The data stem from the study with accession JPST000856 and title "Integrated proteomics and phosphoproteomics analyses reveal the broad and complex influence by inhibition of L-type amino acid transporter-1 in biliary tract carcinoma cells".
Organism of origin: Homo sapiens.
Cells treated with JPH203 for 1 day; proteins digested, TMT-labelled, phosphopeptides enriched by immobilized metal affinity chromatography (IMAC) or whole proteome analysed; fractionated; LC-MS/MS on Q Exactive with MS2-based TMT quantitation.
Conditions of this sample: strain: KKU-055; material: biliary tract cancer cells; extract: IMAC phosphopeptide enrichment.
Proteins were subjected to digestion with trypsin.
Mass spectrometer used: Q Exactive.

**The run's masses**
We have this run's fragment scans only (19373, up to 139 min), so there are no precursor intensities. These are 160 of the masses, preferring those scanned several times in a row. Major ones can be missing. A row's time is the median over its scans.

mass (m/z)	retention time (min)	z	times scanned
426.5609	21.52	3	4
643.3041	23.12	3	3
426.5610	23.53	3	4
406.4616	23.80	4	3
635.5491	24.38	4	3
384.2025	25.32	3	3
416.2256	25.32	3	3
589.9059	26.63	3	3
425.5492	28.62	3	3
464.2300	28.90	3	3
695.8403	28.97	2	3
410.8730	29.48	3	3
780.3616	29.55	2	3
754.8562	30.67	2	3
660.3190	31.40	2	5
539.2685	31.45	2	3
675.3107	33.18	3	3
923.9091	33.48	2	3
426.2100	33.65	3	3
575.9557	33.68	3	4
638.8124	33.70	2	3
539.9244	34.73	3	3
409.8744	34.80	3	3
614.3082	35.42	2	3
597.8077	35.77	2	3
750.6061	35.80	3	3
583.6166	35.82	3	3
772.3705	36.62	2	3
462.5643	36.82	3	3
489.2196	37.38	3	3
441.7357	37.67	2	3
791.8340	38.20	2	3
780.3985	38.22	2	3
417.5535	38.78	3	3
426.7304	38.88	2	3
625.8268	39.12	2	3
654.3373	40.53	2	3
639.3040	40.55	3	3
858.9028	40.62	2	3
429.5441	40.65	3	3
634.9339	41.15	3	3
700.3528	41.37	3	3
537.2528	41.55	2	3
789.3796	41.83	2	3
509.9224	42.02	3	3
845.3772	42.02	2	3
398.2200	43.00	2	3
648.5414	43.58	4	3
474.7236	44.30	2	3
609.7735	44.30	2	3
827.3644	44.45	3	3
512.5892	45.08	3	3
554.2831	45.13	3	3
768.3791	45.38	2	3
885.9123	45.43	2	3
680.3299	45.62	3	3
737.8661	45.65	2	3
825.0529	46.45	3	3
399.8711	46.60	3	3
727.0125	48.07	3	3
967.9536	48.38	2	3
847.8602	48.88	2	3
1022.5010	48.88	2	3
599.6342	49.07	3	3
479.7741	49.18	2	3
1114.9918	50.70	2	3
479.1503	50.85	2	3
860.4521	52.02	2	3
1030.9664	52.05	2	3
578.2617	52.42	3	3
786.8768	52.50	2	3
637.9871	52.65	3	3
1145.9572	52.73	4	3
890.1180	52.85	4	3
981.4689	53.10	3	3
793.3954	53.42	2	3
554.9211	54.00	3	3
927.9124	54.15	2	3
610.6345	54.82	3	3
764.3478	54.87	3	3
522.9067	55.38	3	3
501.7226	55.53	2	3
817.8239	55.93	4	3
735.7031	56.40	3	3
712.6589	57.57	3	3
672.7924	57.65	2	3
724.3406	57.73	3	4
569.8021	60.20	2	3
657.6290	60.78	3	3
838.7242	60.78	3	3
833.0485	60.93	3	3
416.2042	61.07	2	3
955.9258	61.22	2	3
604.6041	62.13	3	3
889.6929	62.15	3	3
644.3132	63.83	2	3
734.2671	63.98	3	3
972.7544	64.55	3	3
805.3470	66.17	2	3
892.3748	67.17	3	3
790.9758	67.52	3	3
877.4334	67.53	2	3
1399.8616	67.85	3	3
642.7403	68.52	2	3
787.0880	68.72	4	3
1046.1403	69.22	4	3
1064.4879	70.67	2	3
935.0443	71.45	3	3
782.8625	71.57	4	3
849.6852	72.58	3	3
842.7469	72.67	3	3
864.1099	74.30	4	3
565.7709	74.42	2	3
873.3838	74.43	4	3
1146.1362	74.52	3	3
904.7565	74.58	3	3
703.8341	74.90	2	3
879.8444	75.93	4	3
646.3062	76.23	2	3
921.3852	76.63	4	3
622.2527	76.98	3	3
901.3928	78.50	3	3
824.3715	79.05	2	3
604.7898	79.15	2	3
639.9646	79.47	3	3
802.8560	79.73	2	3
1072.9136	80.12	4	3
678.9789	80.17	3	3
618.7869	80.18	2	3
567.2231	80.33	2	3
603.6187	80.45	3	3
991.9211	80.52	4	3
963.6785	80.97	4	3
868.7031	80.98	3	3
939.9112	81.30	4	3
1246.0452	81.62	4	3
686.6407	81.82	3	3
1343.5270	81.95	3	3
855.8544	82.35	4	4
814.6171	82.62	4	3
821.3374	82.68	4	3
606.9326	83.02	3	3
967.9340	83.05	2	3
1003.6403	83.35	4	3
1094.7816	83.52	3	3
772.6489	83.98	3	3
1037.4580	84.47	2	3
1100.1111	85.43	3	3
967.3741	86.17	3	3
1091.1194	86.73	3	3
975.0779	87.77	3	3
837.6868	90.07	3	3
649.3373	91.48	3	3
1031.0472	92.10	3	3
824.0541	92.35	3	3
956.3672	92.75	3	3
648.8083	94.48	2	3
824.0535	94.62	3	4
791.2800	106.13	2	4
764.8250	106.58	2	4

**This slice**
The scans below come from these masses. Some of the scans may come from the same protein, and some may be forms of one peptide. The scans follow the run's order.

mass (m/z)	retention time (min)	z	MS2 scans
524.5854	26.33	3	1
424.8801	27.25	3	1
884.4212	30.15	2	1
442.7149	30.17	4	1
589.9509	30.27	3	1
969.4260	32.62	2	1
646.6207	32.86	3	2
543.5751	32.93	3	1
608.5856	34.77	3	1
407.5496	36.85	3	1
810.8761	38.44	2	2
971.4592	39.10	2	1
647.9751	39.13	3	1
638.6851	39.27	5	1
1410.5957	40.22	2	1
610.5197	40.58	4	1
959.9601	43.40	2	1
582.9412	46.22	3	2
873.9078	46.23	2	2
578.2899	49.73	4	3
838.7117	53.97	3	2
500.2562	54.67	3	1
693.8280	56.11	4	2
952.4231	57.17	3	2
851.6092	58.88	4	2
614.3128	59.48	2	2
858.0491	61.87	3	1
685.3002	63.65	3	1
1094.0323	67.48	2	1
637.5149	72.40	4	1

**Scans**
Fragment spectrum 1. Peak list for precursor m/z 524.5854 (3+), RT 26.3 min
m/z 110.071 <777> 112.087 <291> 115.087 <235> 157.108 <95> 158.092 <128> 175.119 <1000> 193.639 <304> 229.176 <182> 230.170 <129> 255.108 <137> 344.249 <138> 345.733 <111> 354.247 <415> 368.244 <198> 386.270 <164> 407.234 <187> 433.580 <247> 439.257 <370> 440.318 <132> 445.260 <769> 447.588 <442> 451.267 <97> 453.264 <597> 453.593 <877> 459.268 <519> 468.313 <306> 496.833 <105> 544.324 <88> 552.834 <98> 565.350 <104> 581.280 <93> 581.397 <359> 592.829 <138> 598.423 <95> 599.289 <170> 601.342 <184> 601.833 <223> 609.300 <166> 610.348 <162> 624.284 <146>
Peak labels:
y1	175.119
imm H	110.071
b3-NH3	581.397
b2-NH3	468.313
b1²⁺	193.639
imm R-NH3	112.087
b4²⁺	368.244
b1	386.270
tag ion	230.170
y1-NH3	158.092
y1-H2O	157.108
b3	598.423
Top hit: [+229.1629]-RVLHS[+79.9663]GS[+79.9663]RDR
Chance of being right: 90%

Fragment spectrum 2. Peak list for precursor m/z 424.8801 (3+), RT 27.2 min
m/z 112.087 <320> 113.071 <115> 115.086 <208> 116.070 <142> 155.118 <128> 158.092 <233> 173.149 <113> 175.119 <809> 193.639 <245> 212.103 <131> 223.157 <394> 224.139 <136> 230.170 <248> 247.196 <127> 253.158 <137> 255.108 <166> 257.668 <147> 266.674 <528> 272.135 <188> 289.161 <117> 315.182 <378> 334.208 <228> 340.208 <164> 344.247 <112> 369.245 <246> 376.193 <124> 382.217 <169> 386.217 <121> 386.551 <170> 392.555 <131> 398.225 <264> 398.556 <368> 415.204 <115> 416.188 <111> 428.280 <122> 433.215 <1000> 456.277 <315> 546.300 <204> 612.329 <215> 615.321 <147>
Peak labels:
y4	433.215
y1	175.119
b4-H3PO4²⁺	315.182
imm R-NH3	112.087
b2-NH3	456.277
tag ion	230.170
b1²⁺	193.639
y1-NH3	158.092
y5	546.300
y2-NH3	272.135
y6-H3PO4	615.321
y3	376.193
y2	289.161
y4-H2O	415.204
y4-NH3	416.188
Top hit: [+229.1629]-RSSS[+79.9663]LGSNR
Chance of being right: 85%
Lower-ranked matches: [+229.1629]-RSS[+79.9663]SLGSNR 10%
The site of the modification is ambiguous.

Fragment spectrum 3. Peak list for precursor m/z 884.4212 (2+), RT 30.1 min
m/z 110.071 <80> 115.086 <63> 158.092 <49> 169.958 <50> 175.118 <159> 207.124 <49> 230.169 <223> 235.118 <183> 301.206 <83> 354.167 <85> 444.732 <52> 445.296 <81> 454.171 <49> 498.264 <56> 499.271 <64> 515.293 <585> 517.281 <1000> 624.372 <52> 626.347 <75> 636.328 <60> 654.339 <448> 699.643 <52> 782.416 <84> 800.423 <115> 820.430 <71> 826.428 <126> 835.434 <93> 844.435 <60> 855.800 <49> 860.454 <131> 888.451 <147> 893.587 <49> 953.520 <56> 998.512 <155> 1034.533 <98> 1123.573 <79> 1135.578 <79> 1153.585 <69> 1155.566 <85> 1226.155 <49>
Peak labels:
b3	517.281
y5	515.293
b4	654.339
tag ion	230.169
internal HP	235.118
y1	175.118
b6	888.451
a6	860.454
precursor-H3PO4²⁺	835.434
b9-H3PO4	1155.566
y8-H3PO4	782.416
b1	301.206
imm H	110.071
a4	626.347
y11-H3PO4	1153.585
b3-H2O	499.271
b4-H2O	636.328
y5-NH3	498.264
y1-NH3	158.092
internal HP-CO	207.124
Top hit: [+229.1629]-ATDHPHPST[+79.9663]PATAR
Chance of being right: 80%
Lower-ranked matches: [+229.1629]-ATDHPHPS[+79.9663]TPATAR 10%
The site of the modification is ambiguous.

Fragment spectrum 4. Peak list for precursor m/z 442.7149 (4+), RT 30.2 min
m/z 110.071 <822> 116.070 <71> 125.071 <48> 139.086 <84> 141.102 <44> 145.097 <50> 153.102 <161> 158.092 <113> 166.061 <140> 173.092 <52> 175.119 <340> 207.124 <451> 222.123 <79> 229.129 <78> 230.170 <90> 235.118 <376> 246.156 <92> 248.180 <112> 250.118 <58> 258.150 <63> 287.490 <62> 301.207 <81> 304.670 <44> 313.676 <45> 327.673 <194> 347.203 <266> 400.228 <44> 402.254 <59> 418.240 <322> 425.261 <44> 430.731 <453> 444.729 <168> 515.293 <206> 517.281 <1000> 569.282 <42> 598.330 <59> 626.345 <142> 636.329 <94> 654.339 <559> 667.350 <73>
Peak labels:
b3	517.281
imm H	110.071
b4	654.339
internal HP-CO	207.124
internal HP	235.118
y1	175.119
y4	418.240
y3	347.203
y5	515.293
b4²⁺	327.673
b6²⁺	444.729
a4	626.345
y1-NH3	158.092
b4-H2O	636.329
y2	246.156
tag ion	230.170
b1	301.207
y2-NH3	229.129
y5²⁺	258.150
b2	402.254
y6-H3PO4	598.330
internal AT	173.092
internal AT-CO	145.097
y4-H2O	400.228
Top hit: [+229.1629]-ATDHPHPST[+79.9663]PATAR
Chance of being right: 85%
Lower-ranked matches: [+229.1629]-ATDHPHPS[+79.9663]TPATAR 10%
The site of the modification is ambiguous.

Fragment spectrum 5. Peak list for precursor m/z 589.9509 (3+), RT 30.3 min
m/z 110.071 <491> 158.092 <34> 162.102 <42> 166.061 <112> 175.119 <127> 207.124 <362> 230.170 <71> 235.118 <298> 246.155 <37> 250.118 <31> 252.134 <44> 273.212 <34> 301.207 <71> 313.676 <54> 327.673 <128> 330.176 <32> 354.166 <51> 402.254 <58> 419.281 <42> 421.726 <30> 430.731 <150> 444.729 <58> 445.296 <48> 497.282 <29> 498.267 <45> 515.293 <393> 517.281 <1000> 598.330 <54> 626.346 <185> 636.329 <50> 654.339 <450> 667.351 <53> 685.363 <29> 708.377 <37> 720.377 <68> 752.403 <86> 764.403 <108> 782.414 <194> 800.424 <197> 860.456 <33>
The same neutral mass as scan 4, at another charge and at about the same time. The peaks in common include scan 4's b2, b3, b4, b4²⁺, b6²⁺, y1, y2 and y5.
Peak labels:
b3	517.281
imm H	110.071
b4	654.339
y5	515.293
internal HP-CO	207.124
internal HP	235.118
y8-H3PO4	782.414
a4	626.346
b4²⁺	327.673
y1	175.119
b1	301.207
tag ion	230.170
b6²⁺	444.729
b2	402.254
y6-H3PO4	598.330
b4-H2O	636.329
y5-NH3	498.267
y2	246.155
y1-NH3	158.092
a1	273.212
y3-NH3	330.176
y5-H2O	497.282
y7-H3PO4	685.363
Top hit: [+229.1629]-ATDHPHPST[+79.9663]PATAR
Chance of being right: 95%

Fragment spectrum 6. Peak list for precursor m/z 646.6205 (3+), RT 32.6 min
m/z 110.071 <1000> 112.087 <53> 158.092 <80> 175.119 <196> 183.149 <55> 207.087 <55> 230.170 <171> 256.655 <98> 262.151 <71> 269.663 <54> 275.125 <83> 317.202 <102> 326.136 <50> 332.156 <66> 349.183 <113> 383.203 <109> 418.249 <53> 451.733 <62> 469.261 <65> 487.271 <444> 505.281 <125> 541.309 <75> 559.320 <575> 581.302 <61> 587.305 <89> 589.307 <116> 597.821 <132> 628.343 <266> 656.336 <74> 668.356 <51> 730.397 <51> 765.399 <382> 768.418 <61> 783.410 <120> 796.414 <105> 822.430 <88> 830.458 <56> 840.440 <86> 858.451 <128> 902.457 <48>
Peak labels:
imm H	110.071
y5	559.320
b3-H3PO4	487.271
y7-H3PO4	765.399
y6-H3PO4	628.343
y1	175.119
tag ion	230.170
y3	349.183
y7-H3PO4²⁺	383.203
b1	317.202
b7-H3PO4	840.440
internal HH	275.125
y1-NH3	158.092
y5-H2O	541.309
y2	262.151
y3-NH3	332.156
y8-H3PO4²⁺	451.733
b2	418.249
imm R-NH3	112.087
y8-H3PO4	902.457
Top hit: [+229.1629]-STS[+79.9663]PAGQHHS[+79.9663]PISSR
Chance of being right: 98%

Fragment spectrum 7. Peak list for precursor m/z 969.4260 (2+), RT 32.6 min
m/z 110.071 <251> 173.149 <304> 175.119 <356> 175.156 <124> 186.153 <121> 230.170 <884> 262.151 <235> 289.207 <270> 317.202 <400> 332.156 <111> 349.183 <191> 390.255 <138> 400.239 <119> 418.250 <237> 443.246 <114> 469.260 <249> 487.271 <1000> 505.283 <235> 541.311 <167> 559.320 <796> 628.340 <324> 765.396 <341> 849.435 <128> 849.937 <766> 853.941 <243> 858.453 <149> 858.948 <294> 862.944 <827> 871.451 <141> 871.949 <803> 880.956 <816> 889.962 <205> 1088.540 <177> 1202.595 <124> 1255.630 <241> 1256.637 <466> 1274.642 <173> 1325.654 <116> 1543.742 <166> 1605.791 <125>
Same neutral mass as scan 6, in a different charge state and at about the same time. Shared peaks include scan 6's b1, b2, y1, y2, y3 and y5.
Peak labels:
b3-H3PO4	487.271
tag ion	230.170
y5	559.320
b1	317.202
y1	175.119
y7-H3PO4	765.396
y6-H3PO4	628.340
a1	289.207
imm H	110.071
y12-H3PO4	1255.630
b2	418.250
y2	262.151
y3	349.183
y5-H2O	541.311
a2	390.255
b2-H2O	400.239
y3-NH3	332.156
Top hit: [+229.1629]-STS[+79.9663]PAGQHHS[+79.9663]PISSR
Chance of being right: 98%

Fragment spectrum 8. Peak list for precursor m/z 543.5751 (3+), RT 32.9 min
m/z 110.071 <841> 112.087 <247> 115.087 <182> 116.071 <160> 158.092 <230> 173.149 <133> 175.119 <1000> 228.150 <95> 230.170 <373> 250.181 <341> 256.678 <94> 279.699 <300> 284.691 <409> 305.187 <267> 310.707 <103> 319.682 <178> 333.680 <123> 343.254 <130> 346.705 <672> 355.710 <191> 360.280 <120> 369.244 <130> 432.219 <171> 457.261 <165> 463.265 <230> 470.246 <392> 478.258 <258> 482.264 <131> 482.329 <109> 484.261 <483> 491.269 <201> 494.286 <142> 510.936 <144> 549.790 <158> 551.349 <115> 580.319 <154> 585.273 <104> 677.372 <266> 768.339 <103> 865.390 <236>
Peak labels:
y1	175.119
imm H	110.071
b3-H3PO4²⁺	284.691
y4	470.246
tag ion	230.170
b2²⁺	250.181
imm R-NH3	112.087
y8-H3PO4	865.390
y1-NH3	158.092
b1	343.254
b3²⁺	333.680
b2-NH3	482.329
y5	585.273
y7-H3PO4	768.339
Top hit: [+229.1629]-LRS[+79.9663]PS[+79.9663]NDSAHR
Chance of being right: 98%

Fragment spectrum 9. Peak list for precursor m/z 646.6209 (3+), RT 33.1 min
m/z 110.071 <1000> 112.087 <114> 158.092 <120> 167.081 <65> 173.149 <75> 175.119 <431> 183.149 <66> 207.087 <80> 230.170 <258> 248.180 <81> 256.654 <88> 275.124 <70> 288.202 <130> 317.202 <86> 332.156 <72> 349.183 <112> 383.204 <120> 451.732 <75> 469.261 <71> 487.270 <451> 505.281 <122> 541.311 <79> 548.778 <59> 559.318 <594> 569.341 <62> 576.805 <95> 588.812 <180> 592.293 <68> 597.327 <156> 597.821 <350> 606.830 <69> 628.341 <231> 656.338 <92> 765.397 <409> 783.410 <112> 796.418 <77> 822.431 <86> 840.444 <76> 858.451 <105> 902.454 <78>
The same precursor as scan 6. Shared peaks include that scan's b1, y1, y3 and y5.
Peak labels:
imm H	110.071
y5	559.318
b3-H3PO4	487.270
y1	175.119
y7-H3PO4	765.397
tag ion	230.170
y6-H3PO4	628.341
y1-NH3	158.092
y7-H3PO4²⁺	383.204
imm R-NH3	112.087
y3	349.183
b1	317.202
y5-H2O	541.311
y8-H3PO4	902.454
b7-H3PO4	840.444
y8-H3PO4²⁺	451.732
y3-NH3	332.156
internal HH	275.124
Top hit: [+229.1629]-STS[+79.9663]PAGQHHS[+79.9663]PISSR
Chance of being right: 80%
Lower-ranked matches: [+229.1629]-ST[+79.9663]SPAGQHHS[+79.9663]PISSR 15%
The site of the modification is ambiguous.

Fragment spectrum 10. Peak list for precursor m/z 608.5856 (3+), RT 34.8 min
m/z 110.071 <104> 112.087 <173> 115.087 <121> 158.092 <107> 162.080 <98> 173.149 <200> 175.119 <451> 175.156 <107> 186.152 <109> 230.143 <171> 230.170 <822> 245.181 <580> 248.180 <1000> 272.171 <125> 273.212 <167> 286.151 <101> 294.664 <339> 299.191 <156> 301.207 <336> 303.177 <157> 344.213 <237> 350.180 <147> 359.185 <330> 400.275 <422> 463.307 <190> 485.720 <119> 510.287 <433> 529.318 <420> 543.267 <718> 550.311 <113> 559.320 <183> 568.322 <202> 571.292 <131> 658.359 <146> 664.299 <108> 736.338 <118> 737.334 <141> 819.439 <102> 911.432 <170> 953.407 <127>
Peak labels:
tag ion	230.170
y1	175.119
b2	400.275
b3	529.318
y4²⁺	294.664
b1	301.207
y5²⁺	359.185
imm R-NH3	112.087
y3²⁺	230.143
a1	273.212
y2	303.177
y5-H2O²⁺	350.180
b4	658.359
y4-NH3	571.292
y1-NH3	158.092
y2-NH3	286.151
Top hit: [+229.1629]-AVEES[+79.9663]S[+79.9663]DEERQR
Chance of being right: 99%

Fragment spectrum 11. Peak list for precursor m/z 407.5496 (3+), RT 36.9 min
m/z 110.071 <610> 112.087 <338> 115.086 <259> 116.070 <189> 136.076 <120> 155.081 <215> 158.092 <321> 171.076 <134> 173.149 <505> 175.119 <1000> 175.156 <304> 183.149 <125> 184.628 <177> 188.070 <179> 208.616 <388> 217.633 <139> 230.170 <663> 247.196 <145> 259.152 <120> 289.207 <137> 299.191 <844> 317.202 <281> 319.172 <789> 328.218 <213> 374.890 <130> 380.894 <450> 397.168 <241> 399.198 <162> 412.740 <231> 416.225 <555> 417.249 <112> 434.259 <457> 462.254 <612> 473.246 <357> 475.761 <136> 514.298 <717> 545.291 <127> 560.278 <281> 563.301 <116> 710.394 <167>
Peak labels:
y1	175.119
y4	514.298
tag ion	230.170
imm R-NH3	112.087
y1-NH3	158.092
b1	397.168
y7²⁺	412.740
y6-NH3	710.394
precursor-H3PO4³⁺	374.890
y3	417.249
Top hit: [+229.1629]-S[+79.9663]PGRPLER
Chance of being right: 99%

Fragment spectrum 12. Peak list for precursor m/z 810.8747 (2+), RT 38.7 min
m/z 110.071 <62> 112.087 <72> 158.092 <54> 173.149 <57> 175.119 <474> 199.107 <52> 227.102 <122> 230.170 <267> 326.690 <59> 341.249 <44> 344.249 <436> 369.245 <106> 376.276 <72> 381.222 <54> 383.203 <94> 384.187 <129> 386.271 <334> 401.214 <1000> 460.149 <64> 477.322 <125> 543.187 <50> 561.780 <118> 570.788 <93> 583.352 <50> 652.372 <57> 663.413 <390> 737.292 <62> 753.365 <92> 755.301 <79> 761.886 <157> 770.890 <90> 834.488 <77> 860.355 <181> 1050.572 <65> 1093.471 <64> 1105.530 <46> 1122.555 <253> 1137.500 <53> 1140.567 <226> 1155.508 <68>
Peak labels:
y3	401.214
y1	175.119
b4-H3PO4	663.413
b1	386.271
tag ion	230.170
b8-H3PO4	1122.555
y7	860.355
precursor-H3PO4²⁺	761.886
y3-NH3	384.187
internal PE	227.102
b8-H3PO4²⁺	561.780
y3-H2O	383.203
imm R-NH3	112.087
internal PC[+57.0215]SD	460.149
y1-NH3	158.092
y10-H3PO4	1137.500
internal PE-CO	199.107
Top hit: [+229.1629]-RPPT[+79.9663]PC[+57.0215]SDPER
Chance of being right: 90%

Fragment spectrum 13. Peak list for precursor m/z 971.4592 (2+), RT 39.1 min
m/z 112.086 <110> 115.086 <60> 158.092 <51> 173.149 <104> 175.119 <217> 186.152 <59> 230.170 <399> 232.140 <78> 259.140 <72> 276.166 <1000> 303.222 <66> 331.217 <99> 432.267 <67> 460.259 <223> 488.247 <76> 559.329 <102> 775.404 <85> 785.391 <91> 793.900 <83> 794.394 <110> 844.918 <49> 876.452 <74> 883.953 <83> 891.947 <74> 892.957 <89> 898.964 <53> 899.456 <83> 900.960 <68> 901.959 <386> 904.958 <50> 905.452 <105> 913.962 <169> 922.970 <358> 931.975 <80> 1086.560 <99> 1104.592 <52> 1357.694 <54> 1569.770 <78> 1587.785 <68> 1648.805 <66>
Peak labels:
y2	276.166
tag ion	230.170
b2	460.259
y1	175.119
imm R-NH3	112.086
b3	559.329
b1	331.217
b8-NH3	1086.560
b5	775.404
y4	488.247
b6	876.452
y2-NH3	259.140
a2	432.267
a1	303.222
y1-NH3	158.092
Top hit: [+229.1629]-TEVSETARPSS[+79.9663]PDTR
Chance of being right: 75%
Lower-ranked matches: [+229.1629]-TEVSETARPS[+79.9663]SPDTR 25%
The site of the modification is ambiguous.

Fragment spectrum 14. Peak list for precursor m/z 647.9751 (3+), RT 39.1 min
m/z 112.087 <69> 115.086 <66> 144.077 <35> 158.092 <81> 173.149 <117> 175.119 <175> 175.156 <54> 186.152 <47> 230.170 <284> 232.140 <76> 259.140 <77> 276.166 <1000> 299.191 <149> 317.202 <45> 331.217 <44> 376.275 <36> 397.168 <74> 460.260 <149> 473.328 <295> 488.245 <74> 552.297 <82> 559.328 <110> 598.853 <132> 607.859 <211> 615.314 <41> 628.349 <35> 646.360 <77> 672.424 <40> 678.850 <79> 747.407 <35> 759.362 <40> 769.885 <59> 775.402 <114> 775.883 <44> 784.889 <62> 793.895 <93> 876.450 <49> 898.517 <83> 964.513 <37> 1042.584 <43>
Peak labels:
y2	276.166
tag ion	230.170
y1	175.119
b2	460.260
b5	775.402
b3	559.328
b8²⁺	552.297
y1-NH3	158.092
b11-H3PO4²⁺	678.850
y2-NH3	259.140
b4	646.360
y4	488.245
imm R-NH3	112.087
b13-H3PO4²⁺	784.889
b6	876.450
b1	331.217
precursor-H3PO4³⁺	615.314
a5	747.407
b4-H2O	628.349
Top hit: [+229.1629]-TEVSETARPSS[+79.9663]PDTR
Chance of being right: 80%
Lower-ranked matches: [+229.1629]-TEVSETARPS[+79.9663]SPDTR 15%
The site of the modification is ambiguous.

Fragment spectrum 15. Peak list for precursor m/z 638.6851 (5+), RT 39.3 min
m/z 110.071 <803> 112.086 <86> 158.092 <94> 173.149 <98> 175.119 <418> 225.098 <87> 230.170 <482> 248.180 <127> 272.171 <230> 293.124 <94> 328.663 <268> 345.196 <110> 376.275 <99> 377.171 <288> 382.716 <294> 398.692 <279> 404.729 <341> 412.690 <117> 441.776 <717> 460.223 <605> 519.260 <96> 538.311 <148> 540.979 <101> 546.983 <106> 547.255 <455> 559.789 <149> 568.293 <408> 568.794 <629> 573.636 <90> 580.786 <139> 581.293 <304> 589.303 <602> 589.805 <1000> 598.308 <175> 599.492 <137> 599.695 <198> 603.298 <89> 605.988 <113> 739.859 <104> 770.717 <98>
Peak labels:
imm H	110.071
y5²⁺	441.776
b2	460.223
tag ion	230.170
b3	547.255
y1	175.119
b5-H3PO4²⁺	377.171
y9³⁺	538.311
b6-H3PO4²⁺	412.690
b1	345.196
a3	519.260
y1-NH3	158.092
imm R-NH3	112.086
Top hit: [+229.1629]-DDSHS[+79.9663]AEDS[+79.9663]EDEK[+229.1629]EDHK[+229.1629]NVR
Chance of being right: 85%

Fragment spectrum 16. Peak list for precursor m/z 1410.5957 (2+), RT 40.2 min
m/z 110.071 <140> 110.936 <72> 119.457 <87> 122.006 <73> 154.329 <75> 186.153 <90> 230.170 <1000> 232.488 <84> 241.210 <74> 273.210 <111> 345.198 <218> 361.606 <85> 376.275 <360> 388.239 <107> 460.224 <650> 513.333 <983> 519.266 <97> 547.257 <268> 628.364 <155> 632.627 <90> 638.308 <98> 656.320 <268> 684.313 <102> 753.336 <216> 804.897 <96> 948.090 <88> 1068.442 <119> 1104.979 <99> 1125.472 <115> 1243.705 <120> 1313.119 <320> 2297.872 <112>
Relative to scan 15, this peptide measures about 369.21 Da lighter. Recurring here: that scan's b1, b2 and b3.
Peak labels:
tag ion	230.170
y2	513.333
b2	460.224
y1	376.275
b3	547.257
a4	656.320
b1	345.198
b5-H3PO4	753.336
y3	628.364
imm H	110.071
y6	1243.705
b8-H3PO4	1068.442
b4	684.313
a3	519.266
Top hit: [+229.1629]-DDSHS[+79.9663]AEDS[+79.9663]EDEK[+229.1629]EDHK[+229.1629]
Chance of being right: 99%

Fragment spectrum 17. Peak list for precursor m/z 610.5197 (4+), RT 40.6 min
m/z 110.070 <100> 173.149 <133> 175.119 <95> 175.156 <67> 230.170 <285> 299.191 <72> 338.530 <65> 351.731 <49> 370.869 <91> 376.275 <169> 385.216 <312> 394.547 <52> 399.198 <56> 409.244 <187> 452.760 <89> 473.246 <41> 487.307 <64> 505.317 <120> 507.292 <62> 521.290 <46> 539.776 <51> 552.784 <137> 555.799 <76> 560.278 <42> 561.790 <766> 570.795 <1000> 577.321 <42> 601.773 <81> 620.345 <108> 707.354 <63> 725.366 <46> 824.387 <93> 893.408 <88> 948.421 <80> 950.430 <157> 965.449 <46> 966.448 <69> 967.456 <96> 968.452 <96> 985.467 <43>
Peak labels:
tag ion	230.170
b3²⁺	409.244
y1	376.275
y2	505.317
y3	620.345
imm H	110.070
b4²⁺	452.760
b6-H3PO4²⁺	555.799
y2-H2O	487.307
b2²⁺	351.731
b5²⁺	521.290
Top hit: [+229.1629]-K[+229.1629]DDSHS[+79.9663]AEDS[+79.9663]EDEK[+229.1629]
Chance of being right: 98%

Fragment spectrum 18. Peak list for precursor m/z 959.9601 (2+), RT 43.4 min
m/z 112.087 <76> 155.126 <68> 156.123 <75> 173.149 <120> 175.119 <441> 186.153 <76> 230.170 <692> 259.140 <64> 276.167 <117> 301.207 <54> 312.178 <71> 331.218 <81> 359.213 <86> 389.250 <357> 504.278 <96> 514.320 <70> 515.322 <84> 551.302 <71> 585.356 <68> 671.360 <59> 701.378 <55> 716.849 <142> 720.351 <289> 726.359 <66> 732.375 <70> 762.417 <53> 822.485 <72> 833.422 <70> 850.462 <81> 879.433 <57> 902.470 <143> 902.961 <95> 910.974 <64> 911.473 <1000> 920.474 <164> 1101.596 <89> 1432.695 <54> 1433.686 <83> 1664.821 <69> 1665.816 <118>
Peak labels:
tag ion	230.170
y1	175.119
y3	389.250
y6	720.351
b10-H3PO4²⁺	716.849
y2	276.167
y4	504.278
b7-H3PO4	1101.596
b1	359.213
a1	331.218
imm R-NH3	112.087
b7-H3PO4²⁺	551.302
precursor-H3PO4²⁺	910.974
y2-NH3	259.140
b10-H3PO4	1432.695
Top hit: [+229.1629]-EGGS[+79.9663]K[+229.1629]SDSEDITR
Chance of being right: 60%
Lower-ranked matches: [+229.1629]-EGGSK[+229.1629]S[+79.9663]DSEDITR 40%
The site of the modification is ambiguous.

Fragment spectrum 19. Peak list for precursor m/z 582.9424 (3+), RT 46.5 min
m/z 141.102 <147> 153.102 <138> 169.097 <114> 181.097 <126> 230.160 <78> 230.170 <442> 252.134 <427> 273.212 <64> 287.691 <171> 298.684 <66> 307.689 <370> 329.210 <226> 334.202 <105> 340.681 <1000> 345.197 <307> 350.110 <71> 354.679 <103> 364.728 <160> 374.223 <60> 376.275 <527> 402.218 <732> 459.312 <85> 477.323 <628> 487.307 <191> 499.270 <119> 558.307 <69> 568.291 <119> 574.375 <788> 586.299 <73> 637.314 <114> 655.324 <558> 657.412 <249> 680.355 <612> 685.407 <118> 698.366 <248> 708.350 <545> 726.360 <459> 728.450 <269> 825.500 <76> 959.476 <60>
Peak labels:
y3	574.375
b2	402.218
y2	477.323
b5-H3PO4	655.324
y1	376.275
b6-H3PO4	726.360
tag ion	230.170
b1	345.197
y5-H3PO4	728.450
y4-H3PO4	657.412
y4-H3PO4²⁺	329.210
y3²⁺	287.691
y5-H3PO4²⁺	364.728
internal AP-CO	141.102
b4-H2O	568.291
b3	499.270
internal AP	169.097
y2-H2O	459.312
y2-H2O²⁺	230.160
y6-H3PO4	825.500
b4	586.299
internal PAT[+79.9663]	350.110
a4	558.307
a2	374.223
Top hit: [+229.1629]-DGPSS[+79.9663]APAT[+79.9663]PTK[+229.1629]
Chance of being right: 90%
Lower-ranked matches: [+229.1629]-DGPS[+79.9663]SAPAT[+79.9663]PTK[+229.1629] 10%
The site of the modification is ambiguous.

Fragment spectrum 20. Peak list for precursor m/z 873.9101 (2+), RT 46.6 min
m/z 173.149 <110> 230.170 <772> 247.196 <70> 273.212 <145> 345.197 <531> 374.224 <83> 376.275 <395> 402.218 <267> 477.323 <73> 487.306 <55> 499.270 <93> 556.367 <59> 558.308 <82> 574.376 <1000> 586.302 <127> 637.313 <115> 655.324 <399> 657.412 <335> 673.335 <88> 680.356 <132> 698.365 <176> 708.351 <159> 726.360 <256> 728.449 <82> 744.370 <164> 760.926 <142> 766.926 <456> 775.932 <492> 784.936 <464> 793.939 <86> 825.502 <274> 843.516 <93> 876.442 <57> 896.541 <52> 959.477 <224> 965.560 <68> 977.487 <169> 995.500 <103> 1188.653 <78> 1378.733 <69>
The same neutral mass as scan 19, in a different charge state and at about the same time. Recurring here: that scan's b1, b2, b3, b4, y1, y2 and y3.
Peak labels:
y3	574.376
tag ion	230.170
b1	345.197
b5-H3PO4	655.324
y1	376.275
y4-H3PO4	657.412
y6-H3PO4	825.502
b2	402.218
b6-H3PO4	726.360
y7-NH3	977.487
b4	586.302
b3	499.270
a2	374.224
a4	558.308
y5-H3PO4	728.449
y2	477.323
y3-H2O	556.367
y7-H3PO4	896.541
Top hit: [+229.1629]-DGPSS[+79.9663]APAT[+79.9663]PTK[+229.1629]
Chance of being right: 95%

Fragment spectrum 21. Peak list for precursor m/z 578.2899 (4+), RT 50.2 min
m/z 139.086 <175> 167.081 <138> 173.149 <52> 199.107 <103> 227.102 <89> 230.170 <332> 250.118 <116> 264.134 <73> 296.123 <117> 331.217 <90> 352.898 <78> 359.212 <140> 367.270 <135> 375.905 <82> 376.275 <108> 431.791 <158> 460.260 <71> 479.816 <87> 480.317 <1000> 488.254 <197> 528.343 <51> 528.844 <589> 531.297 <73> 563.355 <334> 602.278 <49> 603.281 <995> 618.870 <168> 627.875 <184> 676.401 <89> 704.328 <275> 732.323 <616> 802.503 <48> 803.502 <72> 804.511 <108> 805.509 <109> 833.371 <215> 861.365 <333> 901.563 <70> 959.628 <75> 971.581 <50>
Peak labels:
y4²⁺	480.317
b3	603.281
b4	732.323
y5²⁺	528.844
y6-H3PO4²⁺	563.355
b5	861.365
tag ion	230.170
a4	704.328
a5	833.371
b2	488.254
y7-H3PO4²⁺	627.875
y3²⁺	431.791
b1	359.212
y2²⁺	367.270
y1	376.275
internal EP-CO	199.107
a1	331.217
y8-H3PO4²⁺	676.401
internal EP	227.102
y5³⁺	352.898
y4	959.628
a2	460.260
Top hit: [+229.1629]-EEDEEPES[+79.9663]PPEK[+229.1629]K[+229.1629]
Chance of being right: 99%

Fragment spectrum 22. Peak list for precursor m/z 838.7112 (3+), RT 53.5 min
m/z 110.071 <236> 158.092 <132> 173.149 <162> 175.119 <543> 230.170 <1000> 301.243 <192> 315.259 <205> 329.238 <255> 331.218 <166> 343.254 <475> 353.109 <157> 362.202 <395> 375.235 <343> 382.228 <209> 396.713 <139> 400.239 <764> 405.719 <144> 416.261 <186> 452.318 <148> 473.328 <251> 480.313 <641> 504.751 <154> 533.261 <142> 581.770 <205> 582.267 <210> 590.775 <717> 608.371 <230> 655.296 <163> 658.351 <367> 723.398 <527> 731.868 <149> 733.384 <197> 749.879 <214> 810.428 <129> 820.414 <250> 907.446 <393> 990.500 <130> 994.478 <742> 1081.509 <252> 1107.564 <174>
Peak labels:
tag ion	230.170
y9	994.478
b9-H3PO4²⁺	590.775
b2	480.313
y1	175.119
b4	723.398
b1	343.254
b4²⁺	362.202
y8	907.446
y7	820.414
imm H	110.071
b3	608.371
a1	315.259
y6	733.384
y3	416.261
y10	1107.564
b10-H3PO4²⁺	655.296
b7-H3PO4²⁺	504.751
a2	452.318
b5²⁺	405.719
b8-H3PO4²⁺	533.261
b5-H2O²⁺	396.713
y1-NH3	158.092
b5	810.428
Top hit: [+229.1629]-IHQDSES[+79.9663]GDELSSSSTEQIR
Chance of being right: 95%
Lower-ranked matches: [+229.1629]-IHQDS[+79.9663]ESGDELSSSSTEQIR 5%
The site of the modification is ambiguous.

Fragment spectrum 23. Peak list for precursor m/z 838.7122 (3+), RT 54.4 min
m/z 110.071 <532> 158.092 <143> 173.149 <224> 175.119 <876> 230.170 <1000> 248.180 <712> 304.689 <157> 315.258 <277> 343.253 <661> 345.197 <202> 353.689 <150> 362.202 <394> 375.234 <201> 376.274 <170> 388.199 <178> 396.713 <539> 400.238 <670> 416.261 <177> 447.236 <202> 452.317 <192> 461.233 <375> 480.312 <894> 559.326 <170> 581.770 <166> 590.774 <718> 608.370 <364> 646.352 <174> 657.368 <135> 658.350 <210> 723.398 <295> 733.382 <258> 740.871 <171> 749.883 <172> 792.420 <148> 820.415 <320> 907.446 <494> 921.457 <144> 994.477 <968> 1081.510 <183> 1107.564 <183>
Same precursor as scan 22. A modification may sit on another residue here, which would move the fragments between the two sites. The peaks in common include that scan's b4²⁺, y1, y3, y6, y7, y8, y9 and y10.
Peak labels:
tag ion	230.170
y9	994.477
b2	480.312
y1	175.119
b9-H3PO4²⁺	590.774
b1	343.253
b5-H3PO4²⁺	396.713
imm H	110.071
y8	907.446
b4²⁺	362.202
b6-H3PO4²⁺	461.233
b3	608.370
y7	820.415
b4	723.398
a1	315.258
y6	733.382
a2	452.317
y10	1107.564
y3	416.261
y5	646.352
b3²⁺	304.689
b4-NH3²⁺	353.689
b5-H3PO4	792.420
b6-H3PO4	921.457
y1-NH3	158.092
Top hit: [+229.1629]-IHQDS[+79.9663]ESGDELSSSSTEQIR
Chance of being right: 98%

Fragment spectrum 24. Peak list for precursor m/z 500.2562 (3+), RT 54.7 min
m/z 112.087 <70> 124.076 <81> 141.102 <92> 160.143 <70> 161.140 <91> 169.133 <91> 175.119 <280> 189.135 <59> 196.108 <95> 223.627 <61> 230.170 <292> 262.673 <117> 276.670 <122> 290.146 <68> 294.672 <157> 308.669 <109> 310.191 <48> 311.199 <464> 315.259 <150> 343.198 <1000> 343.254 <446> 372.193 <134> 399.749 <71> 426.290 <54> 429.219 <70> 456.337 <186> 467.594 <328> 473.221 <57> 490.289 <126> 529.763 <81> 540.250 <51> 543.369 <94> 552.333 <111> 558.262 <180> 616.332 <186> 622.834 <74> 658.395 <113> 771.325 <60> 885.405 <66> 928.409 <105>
Peak labels:
b1	343.254
precursor-H3PO4³⁺	467.594
tag ion	230.170
y1	175.119
b2	456.337
y4-NH3	558.262
a1	315.259
y6-H3PO4²⁺	372.193
b4	658.395
b3	543.369
y9-H3PO4²⁺	529.763
y3-NH3	429.219
imm R-NH3	112.087
y2	290.146
y3²⁺	223.627
y8-H3PO4²⁺	473.221
Top hit: [+229.1629]-LISDS[+79.9663]VERDR
Chance of being right: 99%

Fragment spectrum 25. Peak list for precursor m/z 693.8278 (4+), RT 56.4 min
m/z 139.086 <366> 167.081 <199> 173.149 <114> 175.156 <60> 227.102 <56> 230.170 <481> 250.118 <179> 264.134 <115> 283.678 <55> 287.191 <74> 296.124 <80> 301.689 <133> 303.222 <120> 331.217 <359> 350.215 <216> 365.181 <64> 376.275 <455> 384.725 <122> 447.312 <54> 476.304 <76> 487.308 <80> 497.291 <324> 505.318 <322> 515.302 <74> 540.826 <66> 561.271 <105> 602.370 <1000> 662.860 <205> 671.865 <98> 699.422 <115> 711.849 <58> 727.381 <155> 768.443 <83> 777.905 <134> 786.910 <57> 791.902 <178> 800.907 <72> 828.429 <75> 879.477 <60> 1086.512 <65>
Peak labels:
y3	602.370
tag ion	230.170
y1	376.275
b1	331.217
b3-H3PO4	497.291
y2	505.318
y4²⁺	350.215
b8-H3PO4²⁺	662.860
b10-H3PO4²⁺	791.902
b9-H3PO4²⁺	727.381
y3²⁺	301.689
y5-H3PO4²⁺	384.725
a1	303.222
y4	699.422
y5-H3PO4	768.443
y2-H2O	487.308
b5-H3PO4²⁺	476.304
internal PK[+229.1629]EED	828.429
b6-H3PO4²⁺	540.826
b8²⁺	711.849
internal EP	227.102
Top hit: [+229.1629]-TPS[+79.9663]PK[+229.1629]EEDEEPES[+79.9663]PPEK[+229.1629]
Chance of being right: 98%

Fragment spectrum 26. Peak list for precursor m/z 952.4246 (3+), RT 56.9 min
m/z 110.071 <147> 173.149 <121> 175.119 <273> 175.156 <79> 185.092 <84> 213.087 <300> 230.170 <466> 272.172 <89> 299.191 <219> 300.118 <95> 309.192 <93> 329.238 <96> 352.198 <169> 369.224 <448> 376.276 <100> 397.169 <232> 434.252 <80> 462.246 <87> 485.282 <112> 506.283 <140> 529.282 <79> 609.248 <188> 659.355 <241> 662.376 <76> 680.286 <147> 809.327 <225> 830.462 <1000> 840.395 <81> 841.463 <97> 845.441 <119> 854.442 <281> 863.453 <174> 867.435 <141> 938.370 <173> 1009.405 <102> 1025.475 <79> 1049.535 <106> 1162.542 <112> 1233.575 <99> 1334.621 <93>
Peak labels:
y8	830.462
tag ion	230.170
y3	369.224
internal PD	213.087
y1	175.119
b1	397.169
b5	809.327
b3	609.248
b6	938.370
y3-NH3	352.198
imm H	110.071
b4	680.286
y4	506.283
y11	1162.542
b7	1009.405
y12	1233.575
internal SPD	300.118
y13	1334.621
y2	272.172
internal PAGVH	462.246
internal SP	185.092
b6-H3PO4	840.395
b8-H3PO4	1025.475
y6	662.376
Top hit: [+229.1629]-S[+79.9663]PDAEEANSPDVTAGC[+57.0215]DPAGVHPPR
Chance of being right: 99%

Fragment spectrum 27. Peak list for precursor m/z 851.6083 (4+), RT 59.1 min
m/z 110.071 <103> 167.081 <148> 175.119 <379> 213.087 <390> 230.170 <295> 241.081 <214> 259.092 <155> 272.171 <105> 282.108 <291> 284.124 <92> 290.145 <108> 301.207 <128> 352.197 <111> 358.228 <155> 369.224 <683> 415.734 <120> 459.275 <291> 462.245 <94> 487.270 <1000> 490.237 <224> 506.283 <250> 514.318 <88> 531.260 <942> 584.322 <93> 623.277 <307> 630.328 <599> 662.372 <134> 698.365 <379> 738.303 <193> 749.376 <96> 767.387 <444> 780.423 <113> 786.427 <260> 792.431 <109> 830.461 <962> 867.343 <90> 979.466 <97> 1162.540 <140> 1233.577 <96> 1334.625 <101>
Against scan 26, the neutral mass is about 548.15 Da heavier. Recurring here: scan 26's y2, y3, y4, y6, y8, y11, y12 and y13.
Peak labels:
b3	487.270
y8	830.461
y3	369.224
b6-H3PO4	767.387
internal PD	213.087
b5	698.365
y1	175.119
tag ion	230.170
a3	459.275
y4	506.283
internal EE-H2O	241.081
internal EE	259.092
b2	358.228
y11	1162.540
y6	662.372
b1	301.207
y8²⁺	415.734
y3-NH3	352.197
y2	272.171
imm H	110.071
y13	1334.625
b8-H3PO4	979.466
y12	1233.577
internal PAGVH	462.245
b4	584.322
internal GEP	284.124
Top hit: [+229.1629]-AGEPNS[+79.9663]PDAEEANS[+79.9663]PDVTAGC[+57.0215]DPAGVHPPR
Chance of being right: 95%

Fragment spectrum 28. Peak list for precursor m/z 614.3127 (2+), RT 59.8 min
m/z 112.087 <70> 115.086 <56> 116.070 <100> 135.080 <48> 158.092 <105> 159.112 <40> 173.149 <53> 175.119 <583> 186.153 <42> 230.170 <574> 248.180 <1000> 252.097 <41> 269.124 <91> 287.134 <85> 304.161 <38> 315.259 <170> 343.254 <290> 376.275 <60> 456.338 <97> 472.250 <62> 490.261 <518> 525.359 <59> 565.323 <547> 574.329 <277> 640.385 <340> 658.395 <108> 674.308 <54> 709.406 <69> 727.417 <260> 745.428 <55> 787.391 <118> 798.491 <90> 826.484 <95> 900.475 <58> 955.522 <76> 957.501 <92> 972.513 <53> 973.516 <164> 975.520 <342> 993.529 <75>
Relative to scan 24, the neutral mass is about 271.14 Da lighter. Shared peaks include scan 24's b1, b2 and y1.
Peak labels:
y1	175.119
tag ion	230.170
precursor-H3PO4²⁺	565.323
y4	490.261
b4-H3PO4	640.385
b1	343.254
b5-H3PO4	727.417
a1	315.259
y7-H3PO4	787.391
y1-NH3	158.092
b2	456.338
b6-H3PO4	826.484
y2-NH3	287.134
b7-H3PO4	955.522
imm R-NH3	112.087
y4-H2O	472.250
b3-H3PO4	525.359
y6-H3PO4	674.308
y2	304.161
Top hit: [+229.1629]-LIS[+79.9663]DSVER
Chance of being right: 70%
Lower-ranked matches: [+229.1629]-LISDS[+79.9663]VER 30%
The site of the modification is ambiguous.

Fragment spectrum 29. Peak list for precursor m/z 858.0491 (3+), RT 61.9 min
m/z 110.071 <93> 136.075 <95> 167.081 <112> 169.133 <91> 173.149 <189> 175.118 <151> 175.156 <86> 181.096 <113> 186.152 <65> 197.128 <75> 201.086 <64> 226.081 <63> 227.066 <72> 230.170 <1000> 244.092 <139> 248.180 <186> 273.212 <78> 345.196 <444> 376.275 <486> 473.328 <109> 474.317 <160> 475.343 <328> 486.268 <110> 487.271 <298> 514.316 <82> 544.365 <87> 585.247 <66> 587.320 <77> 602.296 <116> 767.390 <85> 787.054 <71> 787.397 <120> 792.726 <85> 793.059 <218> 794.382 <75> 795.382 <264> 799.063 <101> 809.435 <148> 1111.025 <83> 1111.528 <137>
Peak labels:
tag ion	230.170
y1	376.275
y2	475.343
y4²⁺	474.317
Top hit: [+229.1629]-NS[+79.9663]QEDS[+79.9663]EDSEDK[+229.1629]DVK[+229.1629]
Chance of being right: 30%
Lower-ranked matches: [+229.1629]-NS[+79.9663]QEDSEDS[+79.9663]EDK[+229.1629]DVK[+229.1629] 15%; [+229.1629]-NSQEDS[+79.9663]EDS[+79.9663]EDK[+229.1629]DVK[+229.1629] 15%
The site of the modification is ambiguous.

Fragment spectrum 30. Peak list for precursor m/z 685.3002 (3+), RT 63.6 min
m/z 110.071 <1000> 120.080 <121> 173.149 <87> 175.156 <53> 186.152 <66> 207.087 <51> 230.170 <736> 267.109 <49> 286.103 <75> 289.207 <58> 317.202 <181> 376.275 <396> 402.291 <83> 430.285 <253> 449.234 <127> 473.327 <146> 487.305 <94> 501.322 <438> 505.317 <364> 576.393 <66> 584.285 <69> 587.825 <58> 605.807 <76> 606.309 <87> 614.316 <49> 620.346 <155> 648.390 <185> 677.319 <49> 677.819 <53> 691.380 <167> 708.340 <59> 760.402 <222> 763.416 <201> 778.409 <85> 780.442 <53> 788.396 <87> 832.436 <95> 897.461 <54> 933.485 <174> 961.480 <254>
Peak labels:
imm H	110.071
tag ion	230.170
b3	501.322
y1	376.275
y2	505.317
b7-H3PO4	961.480
b2	430.285
y5-H3PO4	760.402
b5	763.416
b4	648.390
b1	317.202
y4	691.380
y3	620.346
a3	473.327
y6-H3PO4²⁺	449.234
imm F	120.080
b6-H3PO4	832.436
y2-H2O	487.305
a2	402.291
a1	289.207
y6-H3PO4	897.461
internal EH	267.109
Top hit: [+229.1629]-SLAFDS[+79.9663]EHS[+79.9663]ADEK[+229.1629]
Chance of being right: 99%

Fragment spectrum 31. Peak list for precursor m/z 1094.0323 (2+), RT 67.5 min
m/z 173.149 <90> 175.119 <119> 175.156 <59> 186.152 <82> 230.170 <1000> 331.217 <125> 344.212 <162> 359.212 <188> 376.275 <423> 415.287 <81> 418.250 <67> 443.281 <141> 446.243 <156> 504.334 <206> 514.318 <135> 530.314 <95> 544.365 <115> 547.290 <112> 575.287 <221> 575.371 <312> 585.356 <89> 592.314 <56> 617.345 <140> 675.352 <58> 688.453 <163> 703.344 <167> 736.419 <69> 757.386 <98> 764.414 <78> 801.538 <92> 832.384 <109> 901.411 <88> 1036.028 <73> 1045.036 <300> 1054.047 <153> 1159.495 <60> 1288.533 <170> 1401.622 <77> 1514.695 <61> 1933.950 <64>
Peak labels:
tag ion	230.170
y1	376.275
y3	575.371
precursor-H3PO4²⁺	1045.036
b3	575.287
y2	504.334
b1	359.212
b9-H3PO4	1288.533
b4	703.344
y4	688.453
b2	446.243
a1	331.217
a3	547.290
b5	832.384
y7²⁺	530.314
y5	801.538
b6-H3PO4	901.411
b10-H3PO4	1401.622
a2	418.250
b11-H3PO4	1514.695
b8-H3PO4	1159.495
a4	675.352
Top hit: [+229.1629]-ESEQES[+79.9663]EEEILAQK[+229.1629]
Chance of being right: 99%

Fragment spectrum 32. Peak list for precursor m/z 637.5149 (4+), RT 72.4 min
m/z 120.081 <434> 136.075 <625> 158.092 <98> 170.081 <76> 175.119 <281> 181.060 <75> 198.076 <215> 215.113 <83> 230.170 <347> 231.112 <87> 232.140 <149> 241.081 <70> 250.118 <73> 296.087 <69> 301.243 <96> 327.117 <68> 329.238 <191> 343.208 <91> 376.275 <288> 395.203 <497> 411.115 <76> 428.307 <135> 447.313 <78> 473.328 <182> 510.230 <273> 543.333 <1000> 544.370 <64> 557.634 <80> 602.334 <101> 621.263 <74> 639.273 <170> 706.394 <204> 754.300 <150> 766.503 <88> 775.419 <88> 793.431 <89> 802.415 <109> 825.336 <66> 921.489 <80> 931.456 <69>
Peak labels:
b3	543.333
imm Y	136.075
y3	395.203
imm F	120.081
tag ion	230.170
y1	175.119
y4	510.230
b4	706.394
b1	329.238
y5	639.273
y6	754.300
y2	232.140
b2	428.307
y1-NH3	158.092
a1	301.243
b5	793.431
b5-H2O	775.419
y2-NH3	215.113
b6	921.489
y5-H2O	621.263
y7	825.336
Top hit: [+229.1629]-VVDYSQFQES[+79.9663]DDADEDYGR
Chance of being right: 98%

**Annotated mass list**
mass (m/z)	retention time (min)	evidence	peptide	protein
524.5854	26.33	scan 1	[+229.1629]-RVLHS[+79.9663]GS[+79.9663]RDR	ZC3H13
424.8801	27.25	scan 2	[+229.1629]-RSSS[+79.9663]LGSNR (site uncertain)	ZC3H13
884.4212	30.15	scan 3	[+229.1629]-ATDHPHPST[+79.9663]PATAR (site uncertain)	CIT
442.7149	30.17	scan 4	[+229.1629]-ATDHPHPST[+79.9663]PATAR (site uncertain)	CIT
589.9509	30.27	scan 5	[+229.1629]-ATDHPHPST[+79.9663]PATAR	CIT
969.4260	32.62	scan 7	[+229.1629]-STS[+79.9663]PAGQHHS[+79.9663]PISSR	ZC3H13
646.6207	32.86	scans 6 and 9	[+229.1629]-STS[+79.9663]PAGQHHS[+79.9663]PISSR	ZC3H13
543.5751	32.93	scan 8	[+229.1629]-LRS[+79.9663]PS[+79.9663]NDSAHR	ZC3H13
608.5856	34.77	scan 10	[+229.1629]-AVEES[+79.9663]S[+79.9663]DEERQR	HIRIP3
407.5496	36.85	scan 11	[+229.1629]-S[+79.9663]PGRPLER	CIT
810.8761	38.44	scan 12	[+229.1629]-RPPT[+79.9663]PC[+57.0215]SDPER	HIRIP3
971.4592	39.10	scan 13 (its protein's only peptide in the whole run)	[+229.1629]-TEVSETARPSS[+79.9663]PDTR (site uncertain)	ZBED4 (rests on one peptide)
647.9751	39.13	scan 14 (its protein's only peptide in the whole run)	[+229.1629]-TEVSETARPSS[+79.9663]PDTR (site uncertain)	ZBED4 (rests on one peptide)
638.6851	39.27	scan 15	[+229.1629]-DDSHS[+79.9663]AEDS[+79.9663]EDEK[+229.1629]EDHK[+229.1629]NVR	NUCKS1
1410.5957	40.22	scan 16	[+229.1629]-DDSHS[+79.9663]AEDS[+79.9663]EDEK[+229.1629]EDHK[+229.1629]	NUCKS1
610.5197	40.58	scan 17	[+229.1629]-K[+229.1629]DDSHS[+79.9663]AEDS[+79.9663]EDEK[+229.1629]	NUCKS1
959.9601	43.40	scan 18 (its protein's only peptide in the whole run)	[+229.1629]-EGGS[+79.9663]K[+229.1629]SDSEDITR (site uncertain)	MEIS1 (rests on one peptide)
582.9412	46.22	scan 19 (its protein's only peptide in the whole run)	[+229.1629]-DGPSS[+79.9663]APAT[+79.9663]PTK[+229.1629] (site uncertain)	VCPIP1 (rests on one peptide)
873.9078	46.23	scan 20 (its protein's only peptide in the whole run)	[+229.1629]-DGPSS[+79.9663]APAT[+79.9663]PTK[+229.1629]	VCPIP1 (rests on one peptide)
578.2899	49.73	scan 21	[+229.1629]-EEDEEPES[+79.9663]PPEK[+229.1629]K[+229.1629]	NUCKS1
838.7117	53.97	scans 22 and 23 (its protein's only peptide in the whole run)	[+229.1629]-IHQDS[+79.9663]ESGDELSSSSTEQIR	ARHGAP12 (rests on one peptide)
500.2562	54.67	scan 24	[+229.1629]-LISDS[+79.9663]VERDR	ZC3H13
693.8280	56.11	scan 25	[+229.1629]-TPS[+79.9663]PK[+229.1629]EEDEEPES[+79.9663]PPEK[+229.1629]	NUCKS1
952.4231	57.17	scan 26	[+229.1629]-S[+79.9663]PDAEEANSPDVTAGC[+57.0215]DPAGVHPPR	NSUN2
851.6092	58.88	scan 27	[+229.1629]-AGEPNS[+79.9663]PDAEEANS[+79.9663]PDVTAGC[+57.0215]DPAGVHPPR	NSUN2
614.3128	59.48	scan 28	[+229.1629]-LIS[+79.9663]DSVER (site uncertain)	ZC3H13
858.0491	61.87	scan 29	[+229.1629]-NS[+79.9663]QEDS[+79.9663]EDSEDK[+229.1629]DVK[+229.1629] (only a guess)	NUCKS1, if the peptide is right
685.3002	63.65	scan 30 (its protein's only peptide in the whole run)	[+229.1629]-SLAFDS[+79.9663]EHS[+79.9663]ADEK[+229.1629]	NSD1 (rests on one peptide)
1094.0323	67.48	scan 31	[+229.1629]-ESEQES[+79.9663]EEEILAQK[+229.1629]	HIRIP3
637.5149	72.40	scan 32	[+229.1629]-VVDYSQFQES[+79.9663]DDADEDYGR	NUCKS1

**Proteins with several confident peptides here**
- Scans 1, 2, 6, 7, 8, 9, 24 and 28: 6 peptides of Zinc finger CCCH domain-containing protein 13 (ZC3H13, Q5T200). These scans cover residues 316-330, 1188-1196, 1206-1216, 1226-1235 and 1362-1371 of its 1668 residues.
- Scans 3, 4, 5 and 11: 2 peptides of Citron Rho-interacting kinase (CIT, O14578). These scans cover residues 1298-1311 and 1971-1978 of its 2027 residues.
- Scans 10, 12 and 31: 3 peptides of HIRA-interacting protein 3 (HIRIP3, Q9BW71). These scans cover residues 81-91, 138-149 and 222-235 of its 556 residues.
- Scans 15, 16, 17, 21, 25 and 32: 6 peptides of Nuclear ubiquitous casein and cyclin-dependent kinase substrate 1 (NUCKS1, Q9H1E3). These scans cover residues 10-28, 70-90 and 202-219 of its 243 residues. Scan 29 may belong here too.
- Scans 26 and 27: 2 peptides of RNA cytosine C(5)-methyltransferase NSUN2 (NSUN2, Q08J23). These scans cover residues 738-767 of its 767 residues.